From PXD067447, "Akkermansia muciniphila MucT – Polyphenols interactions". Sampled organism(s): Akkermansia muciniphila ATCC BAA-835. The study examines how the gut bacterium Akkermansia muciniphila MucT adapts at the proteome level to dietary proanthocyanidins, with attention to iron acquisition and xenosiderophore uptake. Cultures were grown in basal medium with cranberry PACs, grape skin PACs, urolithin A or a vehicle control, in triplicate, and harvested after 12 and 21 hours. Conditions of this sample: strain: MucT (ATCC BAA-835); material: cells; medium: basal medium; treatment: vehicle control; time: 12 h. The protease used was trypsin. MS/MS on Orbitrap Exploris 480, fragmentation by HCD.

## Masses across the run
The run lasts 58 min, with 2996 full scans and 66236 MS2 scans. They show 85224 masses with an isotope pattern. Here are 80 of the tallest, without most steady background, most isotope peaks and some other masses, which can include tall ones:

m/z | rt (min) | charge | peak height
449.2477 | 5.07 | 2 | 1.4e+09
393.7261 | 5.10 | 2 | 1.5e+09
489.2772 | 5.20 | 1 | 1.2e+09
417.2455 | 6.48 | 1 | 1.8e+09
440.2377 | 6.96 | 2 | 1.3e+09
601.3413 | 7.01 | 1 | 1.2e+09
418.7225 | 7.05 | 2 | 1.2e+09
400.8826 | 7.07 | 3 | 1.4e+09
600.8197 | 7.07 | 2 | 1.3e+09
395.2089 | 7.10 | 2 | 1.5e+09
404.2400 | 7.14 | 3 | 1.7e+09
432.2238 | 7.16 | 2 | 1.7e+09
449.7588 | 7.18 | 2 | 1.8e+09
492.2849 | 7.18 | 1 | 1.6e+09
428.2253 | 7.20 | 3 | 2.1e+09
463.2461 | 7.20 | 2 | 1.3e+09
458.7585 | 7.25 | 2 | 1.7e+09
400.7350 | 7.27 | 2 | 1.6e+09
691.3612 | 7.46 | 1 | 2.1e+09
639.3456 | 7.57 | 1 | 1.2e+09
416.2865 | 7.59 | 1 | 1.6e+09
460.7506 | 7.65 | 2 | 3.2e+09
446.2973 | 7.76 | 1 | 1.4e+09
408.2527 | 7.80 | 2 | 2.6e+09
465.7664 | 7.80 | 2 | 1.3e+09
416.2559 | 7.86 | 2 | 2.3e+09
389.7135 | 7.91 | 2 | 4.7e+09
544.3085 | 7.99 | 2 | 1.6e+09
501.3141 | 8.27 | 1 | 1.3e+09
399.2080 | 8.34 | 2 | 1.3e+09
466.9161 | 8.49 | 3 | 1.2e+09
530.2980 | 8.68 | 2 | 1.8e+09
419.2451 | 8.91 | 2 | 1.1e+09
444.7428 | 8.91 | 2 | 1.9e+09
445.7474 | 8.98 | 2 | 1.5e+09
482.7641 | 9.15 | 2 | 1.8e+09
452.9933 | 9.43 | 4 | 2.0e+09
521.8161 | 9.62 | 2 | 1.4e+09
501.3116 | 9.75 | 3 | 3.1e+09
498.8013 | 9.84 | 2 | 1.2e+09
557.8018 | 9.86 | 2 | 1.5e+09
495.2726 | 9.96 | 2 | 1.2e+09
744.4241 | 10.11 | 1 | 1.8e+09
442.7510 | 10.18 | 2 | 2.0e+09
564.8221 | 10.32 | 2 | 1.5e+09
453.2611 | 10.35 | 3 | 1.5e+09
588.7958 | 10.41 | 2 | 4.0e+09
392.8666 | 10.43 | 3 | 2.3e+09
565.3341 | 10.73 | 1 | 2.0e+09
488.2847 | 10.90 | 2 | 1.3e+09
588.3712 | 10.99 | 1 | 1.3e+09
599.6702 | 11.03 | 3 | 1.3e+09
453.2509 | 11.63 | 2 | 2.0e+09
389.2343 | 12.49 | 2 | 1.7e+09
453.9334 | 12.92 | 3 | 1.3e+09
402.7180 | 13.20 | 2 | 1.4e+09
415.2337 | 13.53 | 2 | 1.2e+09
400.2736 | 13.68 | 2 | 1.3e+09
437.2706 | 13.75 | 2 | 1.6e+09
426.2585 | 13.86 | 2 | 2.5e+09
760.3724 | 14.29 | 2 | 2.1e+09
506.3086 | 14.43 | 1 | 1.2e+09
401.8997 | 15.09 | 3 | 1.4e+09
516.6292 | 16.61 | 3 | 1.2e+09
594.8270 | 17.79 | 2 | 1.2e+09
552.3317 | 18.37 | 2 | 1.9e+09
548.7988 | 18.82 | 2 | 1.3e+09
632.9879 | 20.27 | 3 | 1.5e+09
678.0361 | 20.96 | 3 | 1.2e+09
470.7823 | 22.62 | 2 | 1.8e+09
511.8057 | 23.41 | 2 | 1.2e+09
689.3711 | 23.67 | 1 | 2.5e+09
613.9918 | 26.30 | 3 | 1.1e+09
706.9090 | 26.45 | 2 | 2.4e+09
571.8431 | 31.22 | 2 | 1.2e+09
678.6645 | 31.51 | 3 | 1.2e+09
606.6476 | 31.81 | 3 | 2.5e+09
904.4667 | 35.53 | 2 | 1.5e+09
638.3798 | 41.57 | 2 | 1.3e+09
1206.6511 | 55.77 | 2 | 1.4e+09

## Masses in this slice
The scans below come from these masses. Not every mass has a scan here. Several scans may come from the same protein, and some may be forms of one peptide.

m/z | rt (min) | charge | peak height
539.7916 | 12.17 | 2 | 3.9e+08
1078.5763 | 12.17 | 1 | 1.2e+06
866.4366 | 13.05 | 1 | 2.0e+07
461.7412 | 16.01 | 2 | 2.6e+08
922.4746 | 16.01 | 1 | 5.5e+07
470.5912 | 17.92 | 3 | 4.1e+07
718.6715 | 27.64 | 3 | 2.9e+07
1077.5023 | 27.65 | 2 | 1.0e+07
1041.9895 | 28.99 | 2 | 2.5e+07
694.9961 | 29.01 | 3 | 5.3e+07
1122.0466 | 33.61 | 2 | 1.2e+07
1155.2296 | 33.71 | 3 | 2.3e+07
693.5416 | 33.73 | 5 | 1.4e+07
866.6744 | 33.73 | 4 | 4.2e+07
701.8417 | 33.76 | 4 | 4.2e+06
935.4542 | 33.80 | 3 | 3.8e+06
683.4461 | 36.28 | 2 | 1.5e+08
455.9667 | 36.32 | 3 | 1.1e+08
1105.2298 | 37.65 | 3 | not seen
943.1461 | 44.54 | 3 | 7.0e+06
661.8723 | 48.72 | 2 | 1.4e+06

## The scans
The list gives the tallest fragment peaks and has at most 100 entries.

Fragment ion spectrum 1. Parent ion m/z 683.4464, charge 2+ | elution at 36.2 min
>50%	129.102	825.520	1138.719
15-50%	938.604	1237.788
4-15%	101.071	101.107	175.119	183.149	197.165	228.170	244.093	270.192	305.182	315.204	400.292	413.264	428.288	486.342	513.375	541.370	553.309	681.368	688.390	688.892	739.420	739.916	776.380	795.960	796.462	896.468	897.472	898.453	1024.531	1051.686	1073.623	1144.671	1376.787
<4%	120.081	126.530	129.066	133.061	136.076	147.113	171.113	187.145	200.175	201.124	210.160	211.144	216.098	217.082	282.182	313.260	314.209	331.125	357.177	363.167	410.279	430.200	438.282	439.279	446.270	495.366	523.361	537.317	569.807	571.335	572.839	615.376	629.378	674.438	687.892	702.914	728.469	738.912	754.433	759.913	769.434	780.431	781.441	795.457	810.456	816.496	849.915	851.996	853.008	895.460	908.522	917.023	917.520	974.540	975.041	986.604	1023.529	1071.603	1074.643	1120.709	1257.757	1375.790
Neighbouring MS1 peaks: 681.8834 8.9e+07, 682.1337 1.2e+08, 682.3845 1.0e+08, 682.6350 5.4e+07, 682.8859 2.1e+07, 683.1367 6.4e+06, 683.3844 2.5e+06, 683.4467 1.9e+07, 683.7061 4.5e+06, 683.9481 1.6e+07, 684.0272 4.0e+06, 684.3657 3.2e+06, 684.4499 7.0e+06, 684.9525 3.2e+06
Fragment matches:
  825.520 y7
  1138.719 y10
  938.604 y8
  1237.788 y11
  513.375 a5
  541.370 b5
  1051.686 y9
  228.170 b2
  428.288 b4
  400.292 a4
  175.119 y1
  101.107 a1
  413.264 y7^2
  315.204 b3
  486.342 y4
  200.175 a2
  523.361 b5-H2O
  211.144 b2-NH3
  674.438 p-H2O^2
  201.124 int(SI)
  210.160 b2-H2O
  314.209 int(SIL)
  728.469 y6
  615.376 y5
  410.279 b4-H2O
  1120.709 y10-H2O
Candidate: KVSILPLEVIVR
Conf.: very strong, 99%
Likely interfering peptide: RIPADQVDQLLTPIFDREAIKSAK, 4+, precursor 681.88. Ions: y1 147.113, b2 270.192, y3 305.182, b4 438.282, b5 553.309, b6 681.368, b7 780.431, b8 895.460, b9 1023.529

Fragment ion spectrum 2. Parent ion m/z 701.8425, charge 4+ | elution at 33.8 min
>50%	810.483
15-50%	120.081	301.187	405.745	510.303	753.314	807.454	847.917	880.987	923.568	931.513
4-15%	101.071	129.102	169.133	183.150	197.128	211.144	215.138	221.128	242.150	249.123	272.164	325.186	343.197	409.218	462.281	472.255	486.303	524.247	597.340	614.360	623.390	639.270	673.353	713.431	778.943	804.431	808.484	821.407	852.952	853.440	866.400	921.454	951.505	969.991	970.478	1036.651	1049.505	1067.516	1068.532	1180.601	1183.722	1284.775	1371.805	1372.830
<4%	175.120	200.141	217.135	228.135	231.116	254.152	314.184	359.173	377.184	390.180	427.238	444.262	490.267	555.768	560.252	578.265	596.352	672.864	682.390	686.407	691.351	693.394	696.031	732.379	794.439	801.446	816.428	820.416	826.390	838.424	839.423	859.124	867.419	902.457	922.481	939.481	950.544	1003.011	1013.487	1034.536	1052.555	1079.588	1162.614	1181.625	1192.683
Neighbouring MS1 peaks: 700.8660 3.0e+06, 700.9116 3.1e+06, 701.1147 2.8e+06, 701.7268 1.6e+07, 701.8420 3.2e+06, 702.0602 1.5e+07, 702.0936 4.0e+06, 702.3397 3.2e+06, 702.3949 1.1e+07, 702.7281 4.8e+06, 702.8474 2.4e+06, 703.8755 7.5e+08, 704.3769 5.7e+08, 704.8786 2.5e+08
Fragment matches:
  753.314 y6
  847.917 b15^2
  120.081 imm F
  866.400 y7
  969.991 b17^2
  639.270 y5
  211.144 b4-NH3^2
  524.247 y4
  409.218 y3
  1013.487 y8
  801.446 b7
  175.120 y1
  555.768 y9^2
Candidate: KPIVEFSYKDDSLGDPFINDDYAR
Conf.: strong, 90%
Likely interfering peptide: AGITFGGQSTFILPVQGKPGK, 3+, precursor 701.73. Ions: b3 242.150, y3 301.187, b4 343.197, y5 486.303, b5 490.267, y6 614.360, y7 713.431, y8 810.483, y9 923.568, y10 1036.651, b11 1067.516, b12 1180.601, y11 1183.722, y12 1284.775, y13 1371.805

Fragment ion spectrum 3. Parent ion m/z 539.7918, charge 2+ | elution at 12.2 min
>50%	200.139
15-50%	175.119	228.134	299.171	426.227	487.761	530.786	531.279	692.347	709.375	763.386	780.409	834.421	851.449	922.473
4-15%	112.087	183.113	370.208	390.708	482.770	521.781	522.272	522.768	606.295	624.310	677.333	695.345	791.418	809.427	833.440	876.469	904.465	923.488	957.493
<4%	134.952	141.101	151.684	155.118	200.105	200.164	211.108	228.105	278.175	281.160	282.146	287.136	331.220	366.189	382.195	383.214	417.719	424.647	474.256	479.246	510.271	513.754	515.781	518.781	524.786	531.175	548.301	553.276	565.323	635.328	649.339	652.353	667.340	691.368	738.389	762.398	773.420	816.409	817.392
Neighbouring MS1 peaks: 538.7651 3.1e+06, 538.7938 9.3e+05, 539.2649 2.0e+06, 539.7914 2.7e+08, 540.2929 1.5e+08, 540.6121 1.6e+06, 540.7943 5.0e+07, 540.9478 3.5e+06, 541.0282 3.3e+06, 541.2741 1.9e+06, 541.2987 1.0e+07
Fragment matches:
  200.139 a2
  834.421 y8-NH3
  228.134 b2
  851.449 y8
  531.279 p-NH3^2
  763.386 y7-NH3
  530.786 p-H2O^2
  426.227 y8^2
  175.119 y1
  780.409 y7
  299.171 b3
  692.347 y6-NH3
  709.375 y6
  482.770 y9^2
  904.465 b9
  390.708 y7^2
  112.087 imm R-NH3
  833.440 y8-H2O
  370.208 b4
  876.469 a9
  652.353 y5
  282.146 b3-NH3
  635.328 y5-NH3
  474.256 y9-NH3^2
  762.398 y7-H2O
  691.368 y6-H2O
  200.105 int(AAG)
  565.323 y4
  331.220 y2
  281.160 b3-H2O
  417.719 y8-NH3^2
  211.108 b2-NH3
  382.195 y7-NH3^2
  287.136 int(AAGS)
Candidate: NIAAGSFSRR
Conf.: very strong, 99%

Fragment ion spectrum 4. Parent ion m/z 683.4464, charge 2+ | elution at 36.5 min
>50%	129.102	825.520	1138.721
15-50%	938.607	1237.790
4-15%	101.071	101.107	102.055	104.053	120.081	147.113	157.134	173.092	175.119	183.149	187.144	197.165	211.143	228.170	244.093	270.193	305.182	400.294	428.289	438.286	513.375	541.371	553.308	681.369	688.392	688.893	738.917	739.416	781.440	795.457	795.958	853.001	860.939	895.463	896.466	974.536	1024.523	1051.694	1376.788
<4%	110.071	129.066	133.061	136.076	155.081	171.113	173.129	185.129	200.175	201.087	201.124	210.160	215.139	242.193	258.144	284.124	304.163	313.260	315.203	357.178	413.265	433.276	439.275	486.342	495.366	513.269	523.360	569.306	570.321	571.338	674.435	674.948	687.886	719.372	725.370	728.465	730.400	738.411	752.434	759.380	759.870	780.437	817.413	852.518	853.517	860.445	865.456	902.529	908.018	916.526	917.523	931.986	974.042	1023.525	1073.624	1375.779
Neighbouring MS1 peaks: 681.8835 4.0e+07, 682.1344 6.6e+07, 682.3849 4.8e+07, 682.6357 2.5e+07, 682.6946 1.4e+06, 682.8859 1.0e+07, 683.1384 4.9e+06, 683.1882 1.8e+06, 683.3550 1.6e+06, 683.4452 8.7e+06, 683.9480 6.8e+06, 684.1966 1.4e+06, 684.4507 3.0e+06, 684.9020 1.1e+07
Same precursor as scan 1 and at about the same time. The peaks in common include that scan's y4, y6, y7, y7^2, y8, y9, y10 and y11.
Fragment matches:
  825.520 y7
  1138.721 y10
  938.607 y8
  1237.790 y11
  541.371 b5
  513.375 a5
  1051.694 y9
  228.170 b2
  175.119 y1
  428.289 b4
  400.294 a4
  102.055 imm E
  101.107 a1
  211.143 b2-NH3
  486.342 y4
  201.124 int(SI)
  523.360 b5-H2O
  315.203 b3
  200.175 a2
  674.435 p-H2O^2
  413.265 y7^2
  210.160 b2-H2O
  728.465 y6
  173.129 int(SI-CO)
Candidate: KVSILPLEVIVR
Conf.: very strong, 99%
Likely interfering peptide: RIPADQVDQLLTPIFDREAIKSAK, 4+, precursor 681.88. Ions: y1 147.113, b2 270.193, y3 305.182, y4 433.276, b4 438.286, b5 553.308, b6 681.369, b7 780.437, b8 895.463, b9 1023.525

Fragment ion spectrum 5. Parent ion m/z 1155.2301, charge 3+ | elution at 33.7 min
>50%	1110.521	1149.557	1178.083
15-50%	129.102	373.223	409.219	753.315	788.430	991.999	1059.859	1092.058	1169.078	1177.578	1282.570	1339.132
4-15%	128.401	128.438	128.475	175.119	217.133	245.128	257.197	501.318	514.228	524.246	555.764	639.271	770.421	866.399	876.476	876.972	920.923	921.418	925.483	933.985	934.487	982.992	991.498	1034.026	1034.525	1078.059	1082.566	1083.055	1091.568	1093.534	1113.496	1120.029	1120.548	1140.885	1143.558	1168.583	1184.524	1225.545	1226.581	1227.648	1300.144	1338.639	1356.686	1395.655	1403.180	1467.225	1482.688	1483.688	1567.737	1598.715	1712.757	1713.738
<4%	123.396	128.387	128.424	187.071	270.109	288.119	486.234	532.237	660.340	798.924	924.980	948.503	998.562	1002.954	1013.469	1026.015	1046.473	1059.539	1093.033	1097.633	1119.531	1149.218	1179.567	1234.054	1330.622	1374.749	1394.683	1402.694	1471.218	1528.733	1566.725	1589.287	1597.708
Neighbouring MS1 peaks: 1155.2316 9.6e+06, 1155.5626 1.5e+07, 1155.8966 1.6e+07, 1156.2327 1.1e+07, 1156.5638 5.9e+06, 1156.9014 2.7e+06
Compared with scan 2, the neutral mass is about 659.33 Da heavier. The peaks in common include that scan's y1, y3, y4, y5, y6, y7, y8 and y9^2. Shifted by that mass, divided by the ion's charge: scan 2's b15^2 to 1177.578 (b21^2 here).
Fragment matches:
  1110.521 y9
  1178.083 b21^2 13C
  1149.557 p-NH3^3
  1177.578 b21^2
  1282.570 y11
  1169.078 b21-NH3^2
  409.219 y3
  373.223 int(PFK)
  753.315 y6
  788.430 b7
  991.999 b17^2 13C
  524.246 y4
  934.487 b16^2 13C
  1083.055 b19-NH3^2
  1338.639 y23^2
  1091.568 b19^2
  991.498 b17^2
  876.972 b15^2 13C
  1168.583 b21-H2O^2
  866.399 y7
  245.128 int(PF)
  933.985 b16^2
  1225.545 y10
  921.418 y16^2 13C
  1483.688 y13 13C
  175.119 y1
  217.133 int(PF-CO)
  770.421 b7-H2O
  1482.688 y13
  1395.655 y12
  920.923 y16^2
  876.476 b15^2
  1712.757 y15
  925.483 b16-NH3^2
  501.318 int(PFKK)
  639.271 y5
  555.764 y9^2
  257.197 int(KK)
  1598.715 y14 13C
  982.992 b17-NH3^2
  514.228 b5-H2O
  1026.015 b18-H2O^2
  288.119 b3
  1597.708 y14
  1013.469 y8
  270.109 b3-H2O
  1097.633 b10
  532.237 b5
  1149.218 p-H2O^3
  660.340 b6
  924.980 b16-H2O^2
  998.562 b9
  187.071 b2
Candidate: EGTPFKKPIVEFSYKDDSLGDPFINDDYAR
Conf.: very strong, 99%

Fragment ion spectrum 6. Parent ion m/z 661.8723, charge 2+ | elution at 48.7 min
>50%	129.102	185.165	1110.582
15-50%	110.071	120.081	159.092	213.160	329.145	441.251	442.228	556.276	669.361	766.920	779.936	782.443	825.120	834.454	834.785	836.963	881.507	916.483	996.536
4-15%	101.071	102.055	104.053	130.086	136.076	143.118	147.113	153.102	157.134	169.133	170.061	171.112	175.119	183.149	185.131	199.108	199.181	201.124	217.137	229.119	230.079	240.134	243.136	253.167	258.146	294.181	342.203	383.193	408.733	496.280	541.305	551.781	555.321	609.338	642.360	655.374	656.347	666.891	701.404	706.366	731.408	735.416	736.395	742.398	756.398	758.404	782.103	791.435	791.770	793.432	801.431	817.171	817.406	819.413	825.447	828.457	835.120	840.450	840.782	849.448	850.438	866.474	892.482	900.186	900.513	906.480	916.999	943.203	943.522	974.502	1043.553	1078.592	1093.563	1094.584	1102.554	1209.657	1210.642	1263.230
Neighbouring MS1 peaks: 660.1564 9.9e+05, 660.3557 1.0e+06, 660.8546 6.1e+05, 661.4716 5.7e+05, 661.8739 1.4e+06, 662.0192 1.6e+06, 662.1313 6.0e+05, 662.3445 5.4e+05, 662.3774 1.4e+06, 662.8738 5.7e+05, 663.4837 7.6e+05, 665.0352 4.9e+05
Fragment matches:
  185.165 a2
  1110.582 y9
  129.102 y1-H2O
  782.443 y6
  213.160 b2
  556.276 y4
  120.081 imm F
  669.361 y5
  329.145 int(VND)
  442.228 b4
  441.251 y3
  881.507 y7
  996.536 y8
  147.113 y1
  1209.657 y10
  130.086 y1-NH3
  294.181 y2
  1093.563 y9-NH3
  342.203 int(LID)
Candidate: IVNDVLIDFFK
Conf.: very strong, 99%

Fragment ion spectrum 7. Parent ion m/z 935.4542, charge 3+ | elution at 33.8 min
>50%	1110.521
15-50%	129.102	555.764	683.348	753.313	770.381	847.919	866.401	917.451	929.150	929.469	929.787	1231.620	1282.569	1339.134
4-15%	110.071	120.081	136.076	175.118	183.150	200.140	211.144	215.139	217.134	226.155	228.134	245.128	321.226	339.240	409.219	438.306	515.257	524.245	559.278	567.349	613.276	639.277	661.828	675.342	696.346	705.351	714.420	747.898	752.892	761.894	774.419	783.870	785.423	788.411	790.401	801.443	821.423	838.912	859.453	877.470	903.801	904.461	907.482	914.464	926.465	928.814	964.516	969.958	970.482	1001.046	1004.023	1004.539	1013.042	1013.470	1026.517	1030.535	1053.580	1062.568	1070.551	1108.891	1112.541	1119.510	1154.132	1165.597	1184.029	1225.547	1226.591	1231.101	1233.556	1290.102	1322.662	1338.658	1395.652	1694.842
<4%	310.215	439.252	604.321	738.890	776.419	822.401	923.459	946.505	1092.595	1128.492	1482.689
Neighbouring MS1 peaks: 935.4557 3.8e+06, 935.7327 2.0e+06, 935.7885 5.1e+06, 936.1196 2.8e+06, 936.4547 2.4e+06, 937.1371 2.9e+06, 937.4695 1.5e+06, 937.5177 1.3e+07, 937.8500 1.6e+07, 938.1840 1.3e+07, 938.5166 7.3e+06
Same neutral mass as scan 2, in a different charge state and at about the same time. The peaks in common include scan 2's y1, y3, y4, y5, y6, y7, y8 and y9^2.
Fragment matches:
  1110.521 y9
  847.919 b15^2
  555.764 y9^2
  1282.569 y11
  753.313 y6
  866.401 y7
  929.787 p-NH3^3
  1013.470 y8
  438.306 b4
  409.219 y3
  964.516 b8
  838.912 b15-H2O^2
  1233.556 y21^2
  339.240 b3
  1225.547 y10
  524.245 y4
  567.349 b5
  321.226 b3-H2O
  1694.842 b15
  175.118 y1
  661.828 b11^2
  228.134 int(IN)
  226.155 b2
  1290.102 y22^2
  120.081 imm F
  752.892 b13-H2O^2
  761.894 b13^2
  1395.652 y12
  1184.029 y20^2
  696.346 b12-H2O^2
  790.401 b14^2
  705.351 b12^2
  801.443 b7
  211.144 b4-NH3^2
  1026.517 b18^2
  714.420 b6
  639.277 y5
  217.134 int(PF-CO)
  1322.662 b11
  200.140 int(IN-CO)
  245.128 int(PF)
  613.276 y10^2
  1119.510 y19^2
  136.076 imm Y
  604.321 b10^2
  1482.689 y13
  1092.595 b9
  946.505 b8-H2O
  310.215 int(PIV)
  439.252 int(PIVE)
Candidate: KPIVEFSYKDDSLGDPFINDDYAR
Conf.: very strong, 99%

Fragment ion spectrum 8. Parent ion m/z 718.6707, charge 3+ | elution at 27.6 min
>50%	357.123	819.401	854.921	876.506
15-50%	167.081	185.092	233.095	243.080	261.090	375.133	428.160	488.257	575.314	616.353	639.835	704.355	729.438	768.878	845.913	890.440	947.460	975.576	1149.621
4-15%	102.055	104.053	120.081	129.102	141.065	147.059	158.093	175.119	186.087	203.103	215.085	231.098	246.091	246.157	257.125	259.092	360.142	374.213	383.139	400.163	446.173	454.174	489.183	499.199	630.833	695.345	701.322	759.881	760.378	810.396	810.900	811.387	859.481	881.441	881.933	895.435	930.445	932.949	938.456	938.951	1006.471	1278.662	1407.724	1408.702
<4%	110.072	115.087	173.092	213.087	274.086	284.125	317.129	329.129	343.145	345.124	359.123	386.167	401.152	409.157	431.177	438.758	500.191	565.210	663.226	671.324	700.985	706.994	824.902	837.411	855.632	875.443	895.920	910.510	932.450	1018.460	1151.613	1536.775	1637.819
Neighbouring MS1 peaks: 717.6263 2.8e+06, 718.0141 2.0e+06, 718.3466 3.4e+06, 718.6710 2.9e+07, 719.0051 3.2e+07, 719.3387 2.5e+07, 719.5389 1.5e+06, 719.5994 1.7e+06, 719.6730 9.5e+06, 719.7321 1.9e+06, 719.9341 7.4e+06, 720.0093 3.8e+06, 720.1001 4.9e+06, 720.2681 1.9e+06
Fragment matches:
  819.401 y13^2
  357.123 b3-H2O
  854.921 y14^2
  876.506 y7
  233.095 a2
  428.160 b4-H2O
  768.878 y12^2
  616.353 y5
  947.460 y16^2
  488.257 y4
  704.355 y11^2
  729.438 y6
  890.440 y15^2
  1149.621 y9
  975.576 y8
  243.080 b2-H2O
  261.090 b2
  639.835 y10^2
  845.913 y14-H2O^2
  575.314 y9^2
  375.133 b3
  186.087 int(NA)
  1278.662 y10
  158.093 y1-NH3
  760.378 y12-H2O^2 13C
  102.055 a1
  759.881 y12-H2O^2
  938.951 y16-NH3^2
  175.119 y1
  1407.724 y11
  695.345 y11-H2O^2
  231.098 int(TE)
  810.900 y13-H2O^2 13C
  446.173 b4
  120.081 imm F
  374.213 y3
  881.933 y15-NH3^2
  360.142 int(TEE)
  257.125 int(NAA)
  810.396 y13-H2O^2
  938.456 y16-H2O^2
  499.199 b5-H2O
  259.092 int(EE)
  881.441 y15-H2O^2
  246.091 int(MN)
  203.103 int(TE-CO)
  246.157 y2
  104.053 imm M
  630.833 y10-H2O^2
  489.183 int(TEEE)
  859.481 y7-NH3
  438.758 y7^2
  431.177 int(ATEE)
  173.092 int(AT)
  317.129 int(MNA)
  213.087 int(TE-H2O)
Candidate: EMNAATEEEC(+71.04)VFLKNQAR
Conf.: strong, 90%

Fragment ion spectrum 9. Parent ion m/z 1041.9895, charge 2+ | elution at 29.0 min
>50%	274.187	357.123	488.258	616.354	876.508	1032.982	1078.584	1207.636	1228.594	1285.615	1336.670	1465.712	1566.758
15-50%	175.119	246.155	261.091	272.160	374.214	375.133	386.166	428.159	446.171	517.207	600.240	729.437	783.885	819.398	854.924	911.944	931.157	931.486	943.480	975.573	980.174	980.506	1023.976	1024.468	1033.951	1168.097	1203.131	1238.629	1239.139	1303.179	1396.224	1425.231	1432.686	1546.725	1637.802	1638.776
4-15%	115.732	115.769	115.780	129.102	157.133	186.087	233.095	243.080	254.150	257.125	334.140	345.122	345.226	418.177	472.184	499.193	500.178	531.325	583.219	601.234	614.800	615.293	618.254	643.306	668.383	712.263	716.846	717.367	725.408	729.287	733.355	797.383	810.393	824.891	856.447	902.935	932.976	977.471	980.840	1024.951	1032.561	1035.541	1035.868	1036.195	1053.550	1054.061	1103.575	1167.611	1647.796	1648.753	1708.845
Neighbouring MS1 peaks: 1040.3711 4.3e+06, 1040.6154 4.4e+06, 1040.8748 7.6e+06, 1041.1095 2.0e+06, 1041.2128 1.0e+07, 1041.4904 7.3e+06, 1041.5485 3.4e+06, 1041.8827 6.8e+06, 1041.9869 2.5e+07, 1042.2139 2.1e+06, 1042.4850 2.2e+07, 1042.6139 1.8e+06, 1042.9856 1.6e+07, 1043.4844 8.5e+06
Against scan 8, the neutral mass is about 71.03 Da lighter. Shared peaks include scan 8's y1, y2, y3, y4, y5, y6, y7 and y8. Moved by the same mass, divided by the ion's charge: scan 8's y9 to 1078.584, y10 to 1207.636, y11 to 1336.670, y12^2 to 733.355, y13^2 to 783.885.
Fragment matches:
  1566.758 y13
  1032.982 p-H2O^2
  1336.670 y11
  876.508 y7
  1465.712 y12
  1207.636 y10
  1078.584 y9
  357.123 b3-H2O
  488.258 y4
  616.354 y5
  1637.802 y14
  729.437 y6
  428.159 b4-H2O
  375.133 b3
  911.944 y16^2
  783.885 y13^2
  446.171 b4
  175.119 y1
  975.573 y8
  517.207 b5
  819.398 y14^2
  854.924 y15^2
  246.155 y2
  261.091 b2
  600.240 b6-H2O
  374.214 y3
  233.095 a2
  1708.845 y15
  186.087 int(NA)
  977.471 y17^2
  499.193 b5-H2O
  733.355 y12^2
  902.935 y16-H2O^2
  601.234 b6-NH3
  810.393 y14-H2O^2
  500.178 b5-NH3
  618.254 b6
  729.287 b7-H2O
  257.125 int(NAA)
  243.080 b2-H2O
  418.177 a4
Candidate: EMNAATEEECVFLKNQAR
Conf.: very strong, 99%
Likely interfering peptide: GITYTNFGPGMSMGHSVVAR, 2+, precursor 1041.50. Ions: b3 272.160, y3 345.226, y5 531.325, y6 668.383, y7 725.408, b7 797.383, y8 856.447, y9 943.480, y12 1228.594, y13 1285.615, y14 1432.686, y15 1546.725

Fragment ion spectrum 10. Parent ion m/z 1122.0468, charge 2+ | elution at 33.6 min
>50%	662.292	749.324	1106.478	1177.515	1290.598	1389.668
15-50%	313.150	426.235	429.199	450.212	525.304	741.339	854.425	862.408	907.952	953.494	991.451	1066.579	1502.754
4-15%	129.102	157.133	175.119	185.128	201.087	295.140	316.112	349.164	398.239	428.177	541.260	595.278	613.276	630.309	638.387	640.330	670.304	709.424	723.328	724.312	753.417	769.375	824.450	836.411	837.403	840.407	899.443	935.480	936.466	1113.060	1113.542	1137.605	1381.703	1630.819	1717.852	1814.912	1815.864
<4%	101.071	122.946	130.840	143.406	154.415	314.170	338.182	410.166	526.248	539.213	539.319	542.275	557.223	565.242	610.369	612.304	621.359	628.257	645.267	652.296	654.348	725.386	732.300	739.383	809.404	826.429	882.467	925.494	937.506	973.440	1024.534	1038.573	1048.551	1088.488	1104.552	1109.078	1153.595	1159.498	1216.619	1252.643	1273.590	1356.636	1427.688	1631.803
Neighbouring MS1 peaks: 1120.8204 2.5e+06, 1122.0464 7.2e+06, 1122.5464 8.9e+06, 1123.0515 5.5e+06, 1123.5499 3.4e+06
Fragment matches:
  1290.598 y11
  1389.668 y12
  1177.515 y10
  749.324 y6
  662.292 y5
  1106.478 y9
  854.425 b8
  741.339 b7
  953.494 b9
  1502.754 y13
  991.451 y8
  426.235 int(PSQI)
  862.408 y7
  313.150 int(PSQ)
  450.212 y3
  907.952 y16^2
  525.304 int(PSQIV)
  429.199 b4
  1066.579 b10
  638.387 int(PSQIVL)
  185.128 b2
  723.328 b7-H2O
  295.140 int(PSQ-H2O)
  1630.819 y14
  175.119 y1
  428.177 int(DPSQ)
  899.443 y16-NH3^2
  157.133 a2
  1137.605 b11
  836.411 b8-H2O
  201.087 int(AE)
  316.112 int(AED)
  837.403 b8-NH3
  724.312 b7-NH3
  1717.852 y15
  936.466 b9-NH3
  935.480 b9-H2O
  349.164 y2
  1113.542 p-NH3^2
  595.278 b6-H2O
  826.429 a8
  1252.643 b12
  526.248 b5
  314.170 b3
  925.494 a9
  732.300 y6-NH3
  973.440 y8-H2O
  101.071 imm Q
  565.242 y4
  645.267 y5-NH3
  1159.498 y10-H2O
Candidate: LAEDPSQIVLADEISPDTC(+71.04)R
Conf.: strong, 90%

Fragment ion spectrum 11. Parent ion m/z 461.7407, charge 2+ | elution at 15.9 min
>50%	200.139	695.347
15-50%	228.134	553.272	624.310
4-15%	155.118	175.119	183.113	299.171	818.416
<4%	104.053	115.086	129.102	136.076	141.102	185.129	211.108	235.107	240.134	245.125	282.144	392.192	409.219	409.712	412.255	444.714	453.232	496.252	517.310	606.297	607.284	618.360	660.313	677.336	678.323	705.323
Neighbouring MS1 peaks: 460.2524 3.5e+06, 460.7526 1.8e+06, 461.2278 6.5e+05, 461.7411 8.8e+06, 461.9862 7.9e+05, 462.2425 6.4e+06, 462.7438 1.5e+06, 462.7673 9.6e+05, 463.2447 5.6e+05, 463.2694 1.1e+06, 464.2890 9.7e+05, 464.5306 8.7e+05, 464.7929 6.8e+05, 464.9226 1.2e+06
Compared with scan 3, this peptide measures about 156.10 Da lighter. The peaks in common include that scan's b2, b3 and y1. Shifted by that mass: that scan's y4 to 409.219 (y3 here), y5 to 496.252 (y4 here), y6 to 553.272 (y5 here), y7 to 624.310 (y6 here), y8 to 695.347 (y7 here).
Fragment matches:
  695.347 y7
  200.139 a2
  624.310 y6
  553.272 y5
  228.134 b2
  299.171 b3
  175.119 y1
  678.323 y7-NH3
  496.252 y4
  677.336 y7-H2O
  245.125 y2-NH3
  392.192 y3-NH3
  409.219 y3
  211.108 b2-NH3
  282.144 b3-NH3
  453.232 p-NH3^2
  607.284 y6-NH3
  185.129 int(IA)
  606.297 y6-H2O
  235.107 int(SF)
Candidate: NIAAGSFSR
Conf.: very strong, 99%

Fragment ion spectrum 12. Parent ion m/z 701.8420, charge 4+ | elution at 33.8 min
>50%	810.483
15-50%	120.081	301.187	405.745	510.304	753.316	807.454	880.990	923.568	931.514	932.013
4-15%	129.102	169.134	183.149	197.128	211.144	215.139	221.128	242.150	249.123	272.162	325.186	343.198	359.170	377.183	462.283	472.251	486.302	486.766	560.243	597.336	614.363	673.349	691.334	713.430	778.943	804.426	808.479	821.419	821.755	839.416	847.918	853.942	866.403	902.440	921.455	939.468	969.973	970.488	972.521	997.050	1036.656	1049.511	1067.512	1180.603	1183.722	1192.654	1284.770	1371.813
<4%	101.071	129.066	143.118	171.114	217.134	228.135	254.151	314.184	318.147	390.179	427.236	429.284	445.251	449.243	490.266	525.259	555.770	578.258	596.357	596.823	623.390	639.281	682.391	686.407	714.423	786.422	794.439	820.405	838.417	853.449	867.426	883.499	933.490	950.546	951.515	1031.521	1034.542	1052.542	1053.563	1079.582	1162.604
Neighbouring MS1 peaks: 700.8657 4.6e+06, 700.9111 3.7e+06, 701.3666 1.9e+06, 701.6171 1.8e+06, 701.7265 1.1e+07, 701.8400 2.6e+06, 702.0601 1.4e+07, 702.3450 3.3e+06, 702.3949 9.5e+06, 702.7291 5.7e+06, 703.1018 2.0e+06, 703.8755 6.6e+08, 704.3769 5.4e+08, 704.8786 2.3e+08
The same neutral mass as scan 7, in a different charge state and at about the same time. The peaks in common include scan 7's b6, b15^2, y5, y6, y7 and y9^2.
Fragment matches:
  753.316 y6
  120.081 imm F
  847.918 b15^2
  211.144 b4-NH3^2
  866.403 y7
  969.973 b17^2
  839.416 b15-NH3^2
  714.423 b6
  639.281 y5
  555.770 y9^2
Candidate: KPIVEFSYKDDSLGDPFINDDYAR
Conf.: weak, 60%
Other candidates: something unlisted (weak, 40%)
Likely interfering peptide: AGITFGGQSTFILPVQGKPGK, 3+, precursor 701.73. Ions: b2 129.066, b3 242.150, y3 301.187, b4 343.198, y4 429.284, y5 486.302, b5 490.266, y6 614.363, y7 713.430, y8 810.483, y9 923.568, y10 1036.656, b11 1067.512, b12 1180.603, y11 1183.722, y12 1284.770

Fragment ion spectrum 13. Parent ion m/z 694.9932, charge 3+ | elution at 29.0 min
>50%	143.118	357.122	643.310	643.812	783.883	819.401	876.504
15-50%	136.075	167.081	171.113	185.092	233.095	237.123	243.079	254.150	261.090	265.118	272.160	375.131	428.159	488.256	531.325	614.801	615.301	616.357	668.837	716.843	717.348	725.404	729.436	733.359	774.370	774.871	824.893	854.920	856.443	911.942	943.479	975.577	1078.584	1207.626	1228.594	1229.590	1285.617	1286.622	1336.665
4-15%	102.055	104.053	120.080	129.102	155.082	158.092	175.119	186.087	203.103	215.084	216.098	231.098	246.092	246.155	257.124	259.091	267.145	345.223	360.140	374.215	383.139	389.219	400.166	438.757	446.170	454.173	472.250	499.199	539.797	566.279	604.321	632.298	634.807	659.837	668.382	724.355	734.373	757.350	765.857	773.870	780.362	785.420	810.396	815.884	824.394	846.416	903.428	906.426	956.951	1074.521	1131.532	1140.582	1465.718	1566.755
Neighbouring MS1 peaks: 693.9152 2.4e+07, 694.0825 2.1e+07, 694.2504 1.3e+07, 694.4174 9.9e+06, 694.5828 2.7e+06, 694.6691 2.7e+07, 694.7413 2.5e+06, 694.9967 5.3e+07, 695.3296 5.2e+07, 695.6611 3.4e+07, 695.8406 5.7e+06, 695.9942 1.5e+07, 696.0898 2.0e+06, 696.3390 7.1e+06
Same neutral mass as scan 9, at another charge and at about the same time. Recurring here: that scan's y11, y12, y12^2, y13, y13^2, y14^2, y15^2 and y16^2.
Fragment matches:
  357.122 b3-H2O
  783.883 y13^2
  819.401 y14^2
  876.504 y7
  233.095 a2
  729.436 y6
  488.256 y4
  733.359 y12^2
  616.357 y5
  668.837 y11^2
  428.159 b4-H2O
  1078.584 y9
  911.942 y16^2
  854.920 y15^2
  774.871 y13-H2O^2
  1207.626 y10
  243.079 b2-H2O
  975.577 y8
  1336.665 y11
  261.090 b2
  375.131 b3
  102.055 a1
  186.087 int(NA)
  175.119 y1
  810.396 y14-H2O^2
  724.355 y12-H2O^2
  246.155 y2
  604.321 y10^2
  231.098 int(TE)
  158.092 y1-NH3
  120.080 imm F
  539.797 y9^2
  659.837 y11-H2O^2
  1465.718 y12
  903.428 y16-NH3^2
  446.170 b4
  360.140 int(TEE)
  104.053 imm M
  259.091 int(EE)
  257.124 int(NAA)
  374.215 y3
  246.092 int(MN)
  499.199 b5-H2O
  438.757 y7^2
  203.103 int(TE-CO)
  1566.755 y13
Candidate: EMNAATEEECVFLKNQAR
Conf.: very strong, 99%

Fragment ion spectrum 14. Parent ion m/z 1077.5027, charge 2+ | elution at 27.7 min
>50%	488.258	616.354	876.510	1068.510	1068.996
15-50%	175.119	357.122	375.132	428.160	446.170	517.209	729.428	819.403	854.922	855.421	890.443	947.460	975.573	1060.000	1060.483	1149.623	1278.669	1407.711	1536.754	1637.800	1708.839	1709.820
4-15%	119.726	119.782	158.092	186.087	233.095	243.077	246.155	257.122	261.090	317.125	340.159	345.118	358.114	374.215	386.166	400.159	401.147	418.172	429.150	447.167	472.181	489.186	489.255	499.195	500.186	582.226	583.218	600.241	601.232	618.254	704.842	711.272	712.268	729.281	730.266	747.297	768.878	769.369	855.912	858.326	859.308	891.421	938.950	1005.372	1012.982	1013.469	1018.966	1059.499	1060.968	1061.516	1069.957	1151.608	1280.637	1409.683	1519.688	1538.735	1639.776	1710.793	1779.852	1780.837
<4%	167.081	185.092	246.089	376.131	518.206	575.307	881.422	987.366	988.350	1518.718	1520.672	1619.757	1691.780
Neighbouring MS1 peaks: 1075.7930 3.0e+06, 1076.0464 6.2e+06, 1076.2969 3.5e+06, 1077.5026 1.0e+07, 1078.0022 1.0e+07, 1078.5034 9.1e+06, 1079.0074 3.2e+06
Same neutral mass as scan 8, in a different charge state and at about the same time. Recurring here: that scan's y9^2, y10, y11, y12^2, y13^2, y14^2, y15^2 and y16^2.
Fragment matches:
  1068.996 p-NH3^2
  876.510 y7
  488.258 y4
  1068.510 p-H2O^2
  616.354 y5
  1149.623 y9
  1637.800 y13
  1407.711 y11
  357.122 b3-H2O
  729.428 y6
  1278.669 y10
  375.132 b3
  446.170 b4
  1536.754 y12
  428.160 b4-H2O
  819.403 y13^2
  975.573 y8
  947.460 y16^2
  1708.839 y14
  517.209 b5
  855.421 y14^2 13C
  175.119 y1
  890.443 y15^2
  854.922 y14^2
  374.215 y3
  600.241 b6-H2O
  261.090 b2
  499.195 b5-H2O
  246.155 y2
  729.281 b7-H2O
  618.254 b6
  500.186 b5-NH3
  768.878 y12^2
  233.095 a2
  186.087 int(NA)
  601.232 b6-NH3
  1005.372 b9
  938.950 y16-NH3^2
  747.297 b7
  1012.982 y17^2
  858.326 b8-H2O
  257.122 int(NAA)
  429.150 b4-NH3
  317.125 int(MNA)
  243.077 b2-H2O
  730.266 b7-NH3
  489.186 int(TEEE)
  1779.852 y15
  859.308 b8-NH3
  158.092 y1-NH3
  987.366 b9-H2O
  988.350 b9-NH3
  1518.718 y12-H2O
  881.422 y15-H2O^2
  575.307 y9^2
  246.089 int(MN)
Candidate: EMNAATEEEC(+71.04)VFLKNQAR
Conf.: strong, 90%

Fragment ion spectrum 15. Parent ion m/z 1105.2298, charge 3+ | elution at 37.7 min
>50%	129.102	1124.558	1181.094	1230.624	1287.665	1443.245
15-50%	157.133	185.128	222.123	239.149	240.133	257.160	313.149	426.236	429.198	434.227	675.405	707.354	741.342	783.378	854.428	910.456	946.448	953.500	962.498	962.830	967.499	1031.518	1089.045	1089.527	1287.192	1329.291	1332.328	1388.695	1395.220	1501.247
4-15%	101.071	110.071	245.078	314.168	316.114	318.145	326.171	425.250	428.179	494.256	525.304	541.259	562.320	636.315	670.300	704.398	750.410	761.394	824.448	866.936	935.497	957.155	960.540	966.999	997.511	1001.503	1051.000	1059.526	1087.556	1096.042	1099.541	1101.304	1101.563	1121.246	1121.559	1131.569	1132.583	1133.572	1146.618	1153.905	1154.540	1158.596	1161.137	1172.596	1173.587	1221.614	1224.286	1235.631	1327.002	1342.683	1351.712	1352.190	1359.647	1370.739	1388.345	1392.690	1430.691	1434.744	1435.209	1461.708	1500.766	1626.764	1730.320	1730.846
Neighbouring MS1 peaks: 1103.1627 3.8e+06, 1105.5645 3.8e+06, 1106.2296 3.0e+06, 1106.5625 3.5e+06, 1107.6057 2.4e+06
Compared with scan 10, the neutral mass is about 1070.59 Da heavier. Recurring here: that scan's b2, b3, b4, b7, b8 and b9. Moved by the same mass, divided by the ion's charge: scan 10's y16^2 to 1443.245 (y25^2 here).
Fragment matches:
  1230.624 y21^2
  1181.094 y20^2
  1124.558 y19^2
  1443.245 y25^2
  129.102 y1-H2O
  185.128 b2
  675.405 y6
  1287.192 y22^2
  429.198 b4
  1089.045 y18^2
  910.456 y15^2
  426.236 int(PSQI)
  157.133 a2
  854.428 b8
  741.342 b7
  313.149 int(PSQ)
  434.227 y4
  1031.518 y17^2
  953.500 b9
  967.499 y16^2 13C
  866.936 y14^2
  101.071 imm Q
  316.114 int(AED)
  314.168 b3
  1099.541 p-NH3^3
  1342.683 y23-NH3^2
  1172.596 y20-NH3^2
  1500.766 y26^2
  1434.744 y25-NH3^2
  428.179 int(DPSQ)
  966.999 y16^2
  525.304 int(PSQIV)
  562.320 y5
  1221.614 y21-H2O^2
  935.497 b9-H2O
  1235.631 b12-NH3
  245.078 int(ED)
Candidate: LAEDPSQIVLADEISPDTC(+71.04)RLWDIKTGEK
Conf.: moderate, 65%
Other candidates: something unlisted (very weak, 35%)

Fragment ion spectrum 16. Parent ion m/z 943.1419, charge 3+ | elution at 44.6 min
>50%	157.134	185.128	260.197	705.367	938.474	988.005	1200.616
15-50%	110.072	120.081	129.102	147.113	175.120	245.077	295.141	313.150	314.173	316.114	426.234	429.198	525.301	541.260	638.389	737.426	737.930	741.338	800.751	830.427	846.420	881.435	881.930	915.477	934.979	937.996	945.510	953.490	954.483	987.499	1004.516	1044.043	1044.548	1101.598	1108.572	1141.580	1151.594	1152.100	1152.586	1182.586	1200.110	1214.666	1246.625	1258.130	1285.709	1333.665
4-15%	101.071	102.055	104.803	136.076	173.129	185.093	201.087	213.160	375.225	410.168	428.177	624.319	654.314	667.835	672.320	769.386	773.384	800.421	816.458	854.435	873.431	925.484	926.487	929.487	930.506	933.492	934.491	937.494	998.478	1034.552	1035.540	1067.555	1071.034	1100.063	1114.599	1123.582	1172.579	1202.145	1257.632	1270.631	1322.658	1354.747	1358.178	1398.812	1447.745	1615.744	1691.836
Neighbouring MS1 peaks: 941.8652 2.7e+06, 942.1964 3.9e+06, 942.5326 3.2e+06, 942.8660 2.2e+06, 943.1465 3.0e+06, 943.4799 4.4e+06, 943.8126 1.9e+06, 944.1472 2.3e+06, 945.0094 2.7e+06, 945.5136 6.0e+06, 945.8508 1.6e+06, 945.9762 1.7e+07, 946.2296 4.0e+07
Against scan 10, the neutral mass is about 584.32 Da heavier. Recurring here: scan 10's b2, b3, b4, b7, b8 and b9. Shifted by that mass, divided by the ion's charge: scan 10's y2 to 933.492 (y7 here), y3 to 1034.552 (y8 here), y5 to 1246.625 (y10 here), y6 to 1333.665 (y11 here), y16^2 to 1200.110 (y21^2 here).
Fragment matches:
  185.128 b2
  988.005 y17^2 13C
  260.197 y2
  157.134 a2
  429.198 b4
  987.499 y17^2
  1044.548 y18^2 13C
  1246.625 y10
  129.102 y1-H2O
  1333.665 y11
  426.234 int(PSQI)
  313.150 int(PSQ)
  1152.100 y20^2 13C
  1200.110 y21^2
  316.114 int(AED)
  1258.130 y22^2 13C
  147.113 y1
  1044.043 y18^2
  314.173 b3
  953.490 b9
  741.338 b7
  525.301 int(PSQIV)
  295.141 int(PSQ-H2O)
  915.477 y7-H2O
  638.389 int(PSQIVL)
  881.435 y15^2
  1151.594 y20^2
  934.491 y7 13C
  1035.540 y18-NH3^2
  102.055 imm E
  933.492 y7
  854.435 b8
  1034.552 y8
  101.071 imm Q
  1257.632 y22^2
  428.177 int(DPSQ)
  375.225 y3
Candidate: LAEDPSQIVLADEISPDTCRLWDIK
Conf.: very strong, 99%

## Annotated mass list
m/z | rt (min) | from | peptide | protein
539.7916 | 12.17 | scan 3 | NIAAGSFSRR | purC
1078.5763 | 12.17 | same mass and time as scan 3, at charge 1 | NIAAGSFSRR | purC
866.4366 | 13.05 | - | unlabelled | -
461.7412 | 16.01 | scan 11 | NIAAGSFSR | purC
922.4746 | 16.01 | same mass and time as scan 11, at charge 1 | NIAAGSFSR | purC
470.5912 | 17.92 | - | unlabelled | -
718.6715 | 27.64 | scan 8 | EMNAATEEEC(+71.04)VFLKNQAR | purC
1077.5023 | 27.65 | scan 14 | EMNAATEEEC(+71.04)VFLKNQAR | purC
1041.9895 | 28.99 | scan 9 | EMNAATEEECVFLKNQAR | purC
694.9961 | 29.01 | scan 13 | EMNAATEEECVFLKNQAR | purC
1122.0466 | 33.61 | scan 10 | LAEDPSQIVLADEISPDTC(+71.04)R | purC
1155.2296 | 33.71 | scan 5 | EGTPFKKPIVEFSYKDDSLGDPFINDDYAR | purC
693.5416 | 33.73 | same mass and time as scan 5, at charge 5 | EGTPFKKPIVEFSYKDDSLGDPFINDDYAR | purC
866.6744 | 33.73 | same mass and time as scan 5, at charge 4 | EGTPFKKPIVEFSYKDDSLGDPFINDDYAR | purC
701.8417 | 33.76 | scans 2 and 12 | KPIVEFSYKDDSLGDPFINDDYAR | purC
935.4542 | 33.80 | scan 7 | KPIVEFSYKDDSLGDPFINDDYAR | purC
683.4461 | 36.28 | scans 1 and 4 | KVSILPLEVIVR | purC
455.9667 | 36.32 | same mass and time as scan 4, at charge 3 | KVSILPLEVIVR | purC
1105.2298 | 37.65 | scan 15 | LAEDPSQIVLADEISPDTC(+71.04)RLWDIKTGEK (uncertain) | purC, if the peptide is right
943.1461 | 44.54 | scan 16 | LAEDPSQIVLADEISPDTCRLWDIK | purC
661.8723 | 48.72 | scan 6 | IVNDVLIDFFK | purC

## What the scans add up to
- Scans 1, 2, 3, 4, 5, 6, 7, 8, 9, 10, 11, 13, 14 and 16: 9 peptides of Phosphoribosylaminoimidazole-succinocarboxamide synthase (purC, B2UP00). These scans cover residues 80-101, 106-164 and 180-204 of its 236 residues. Scans 12 and 15 may belong here too.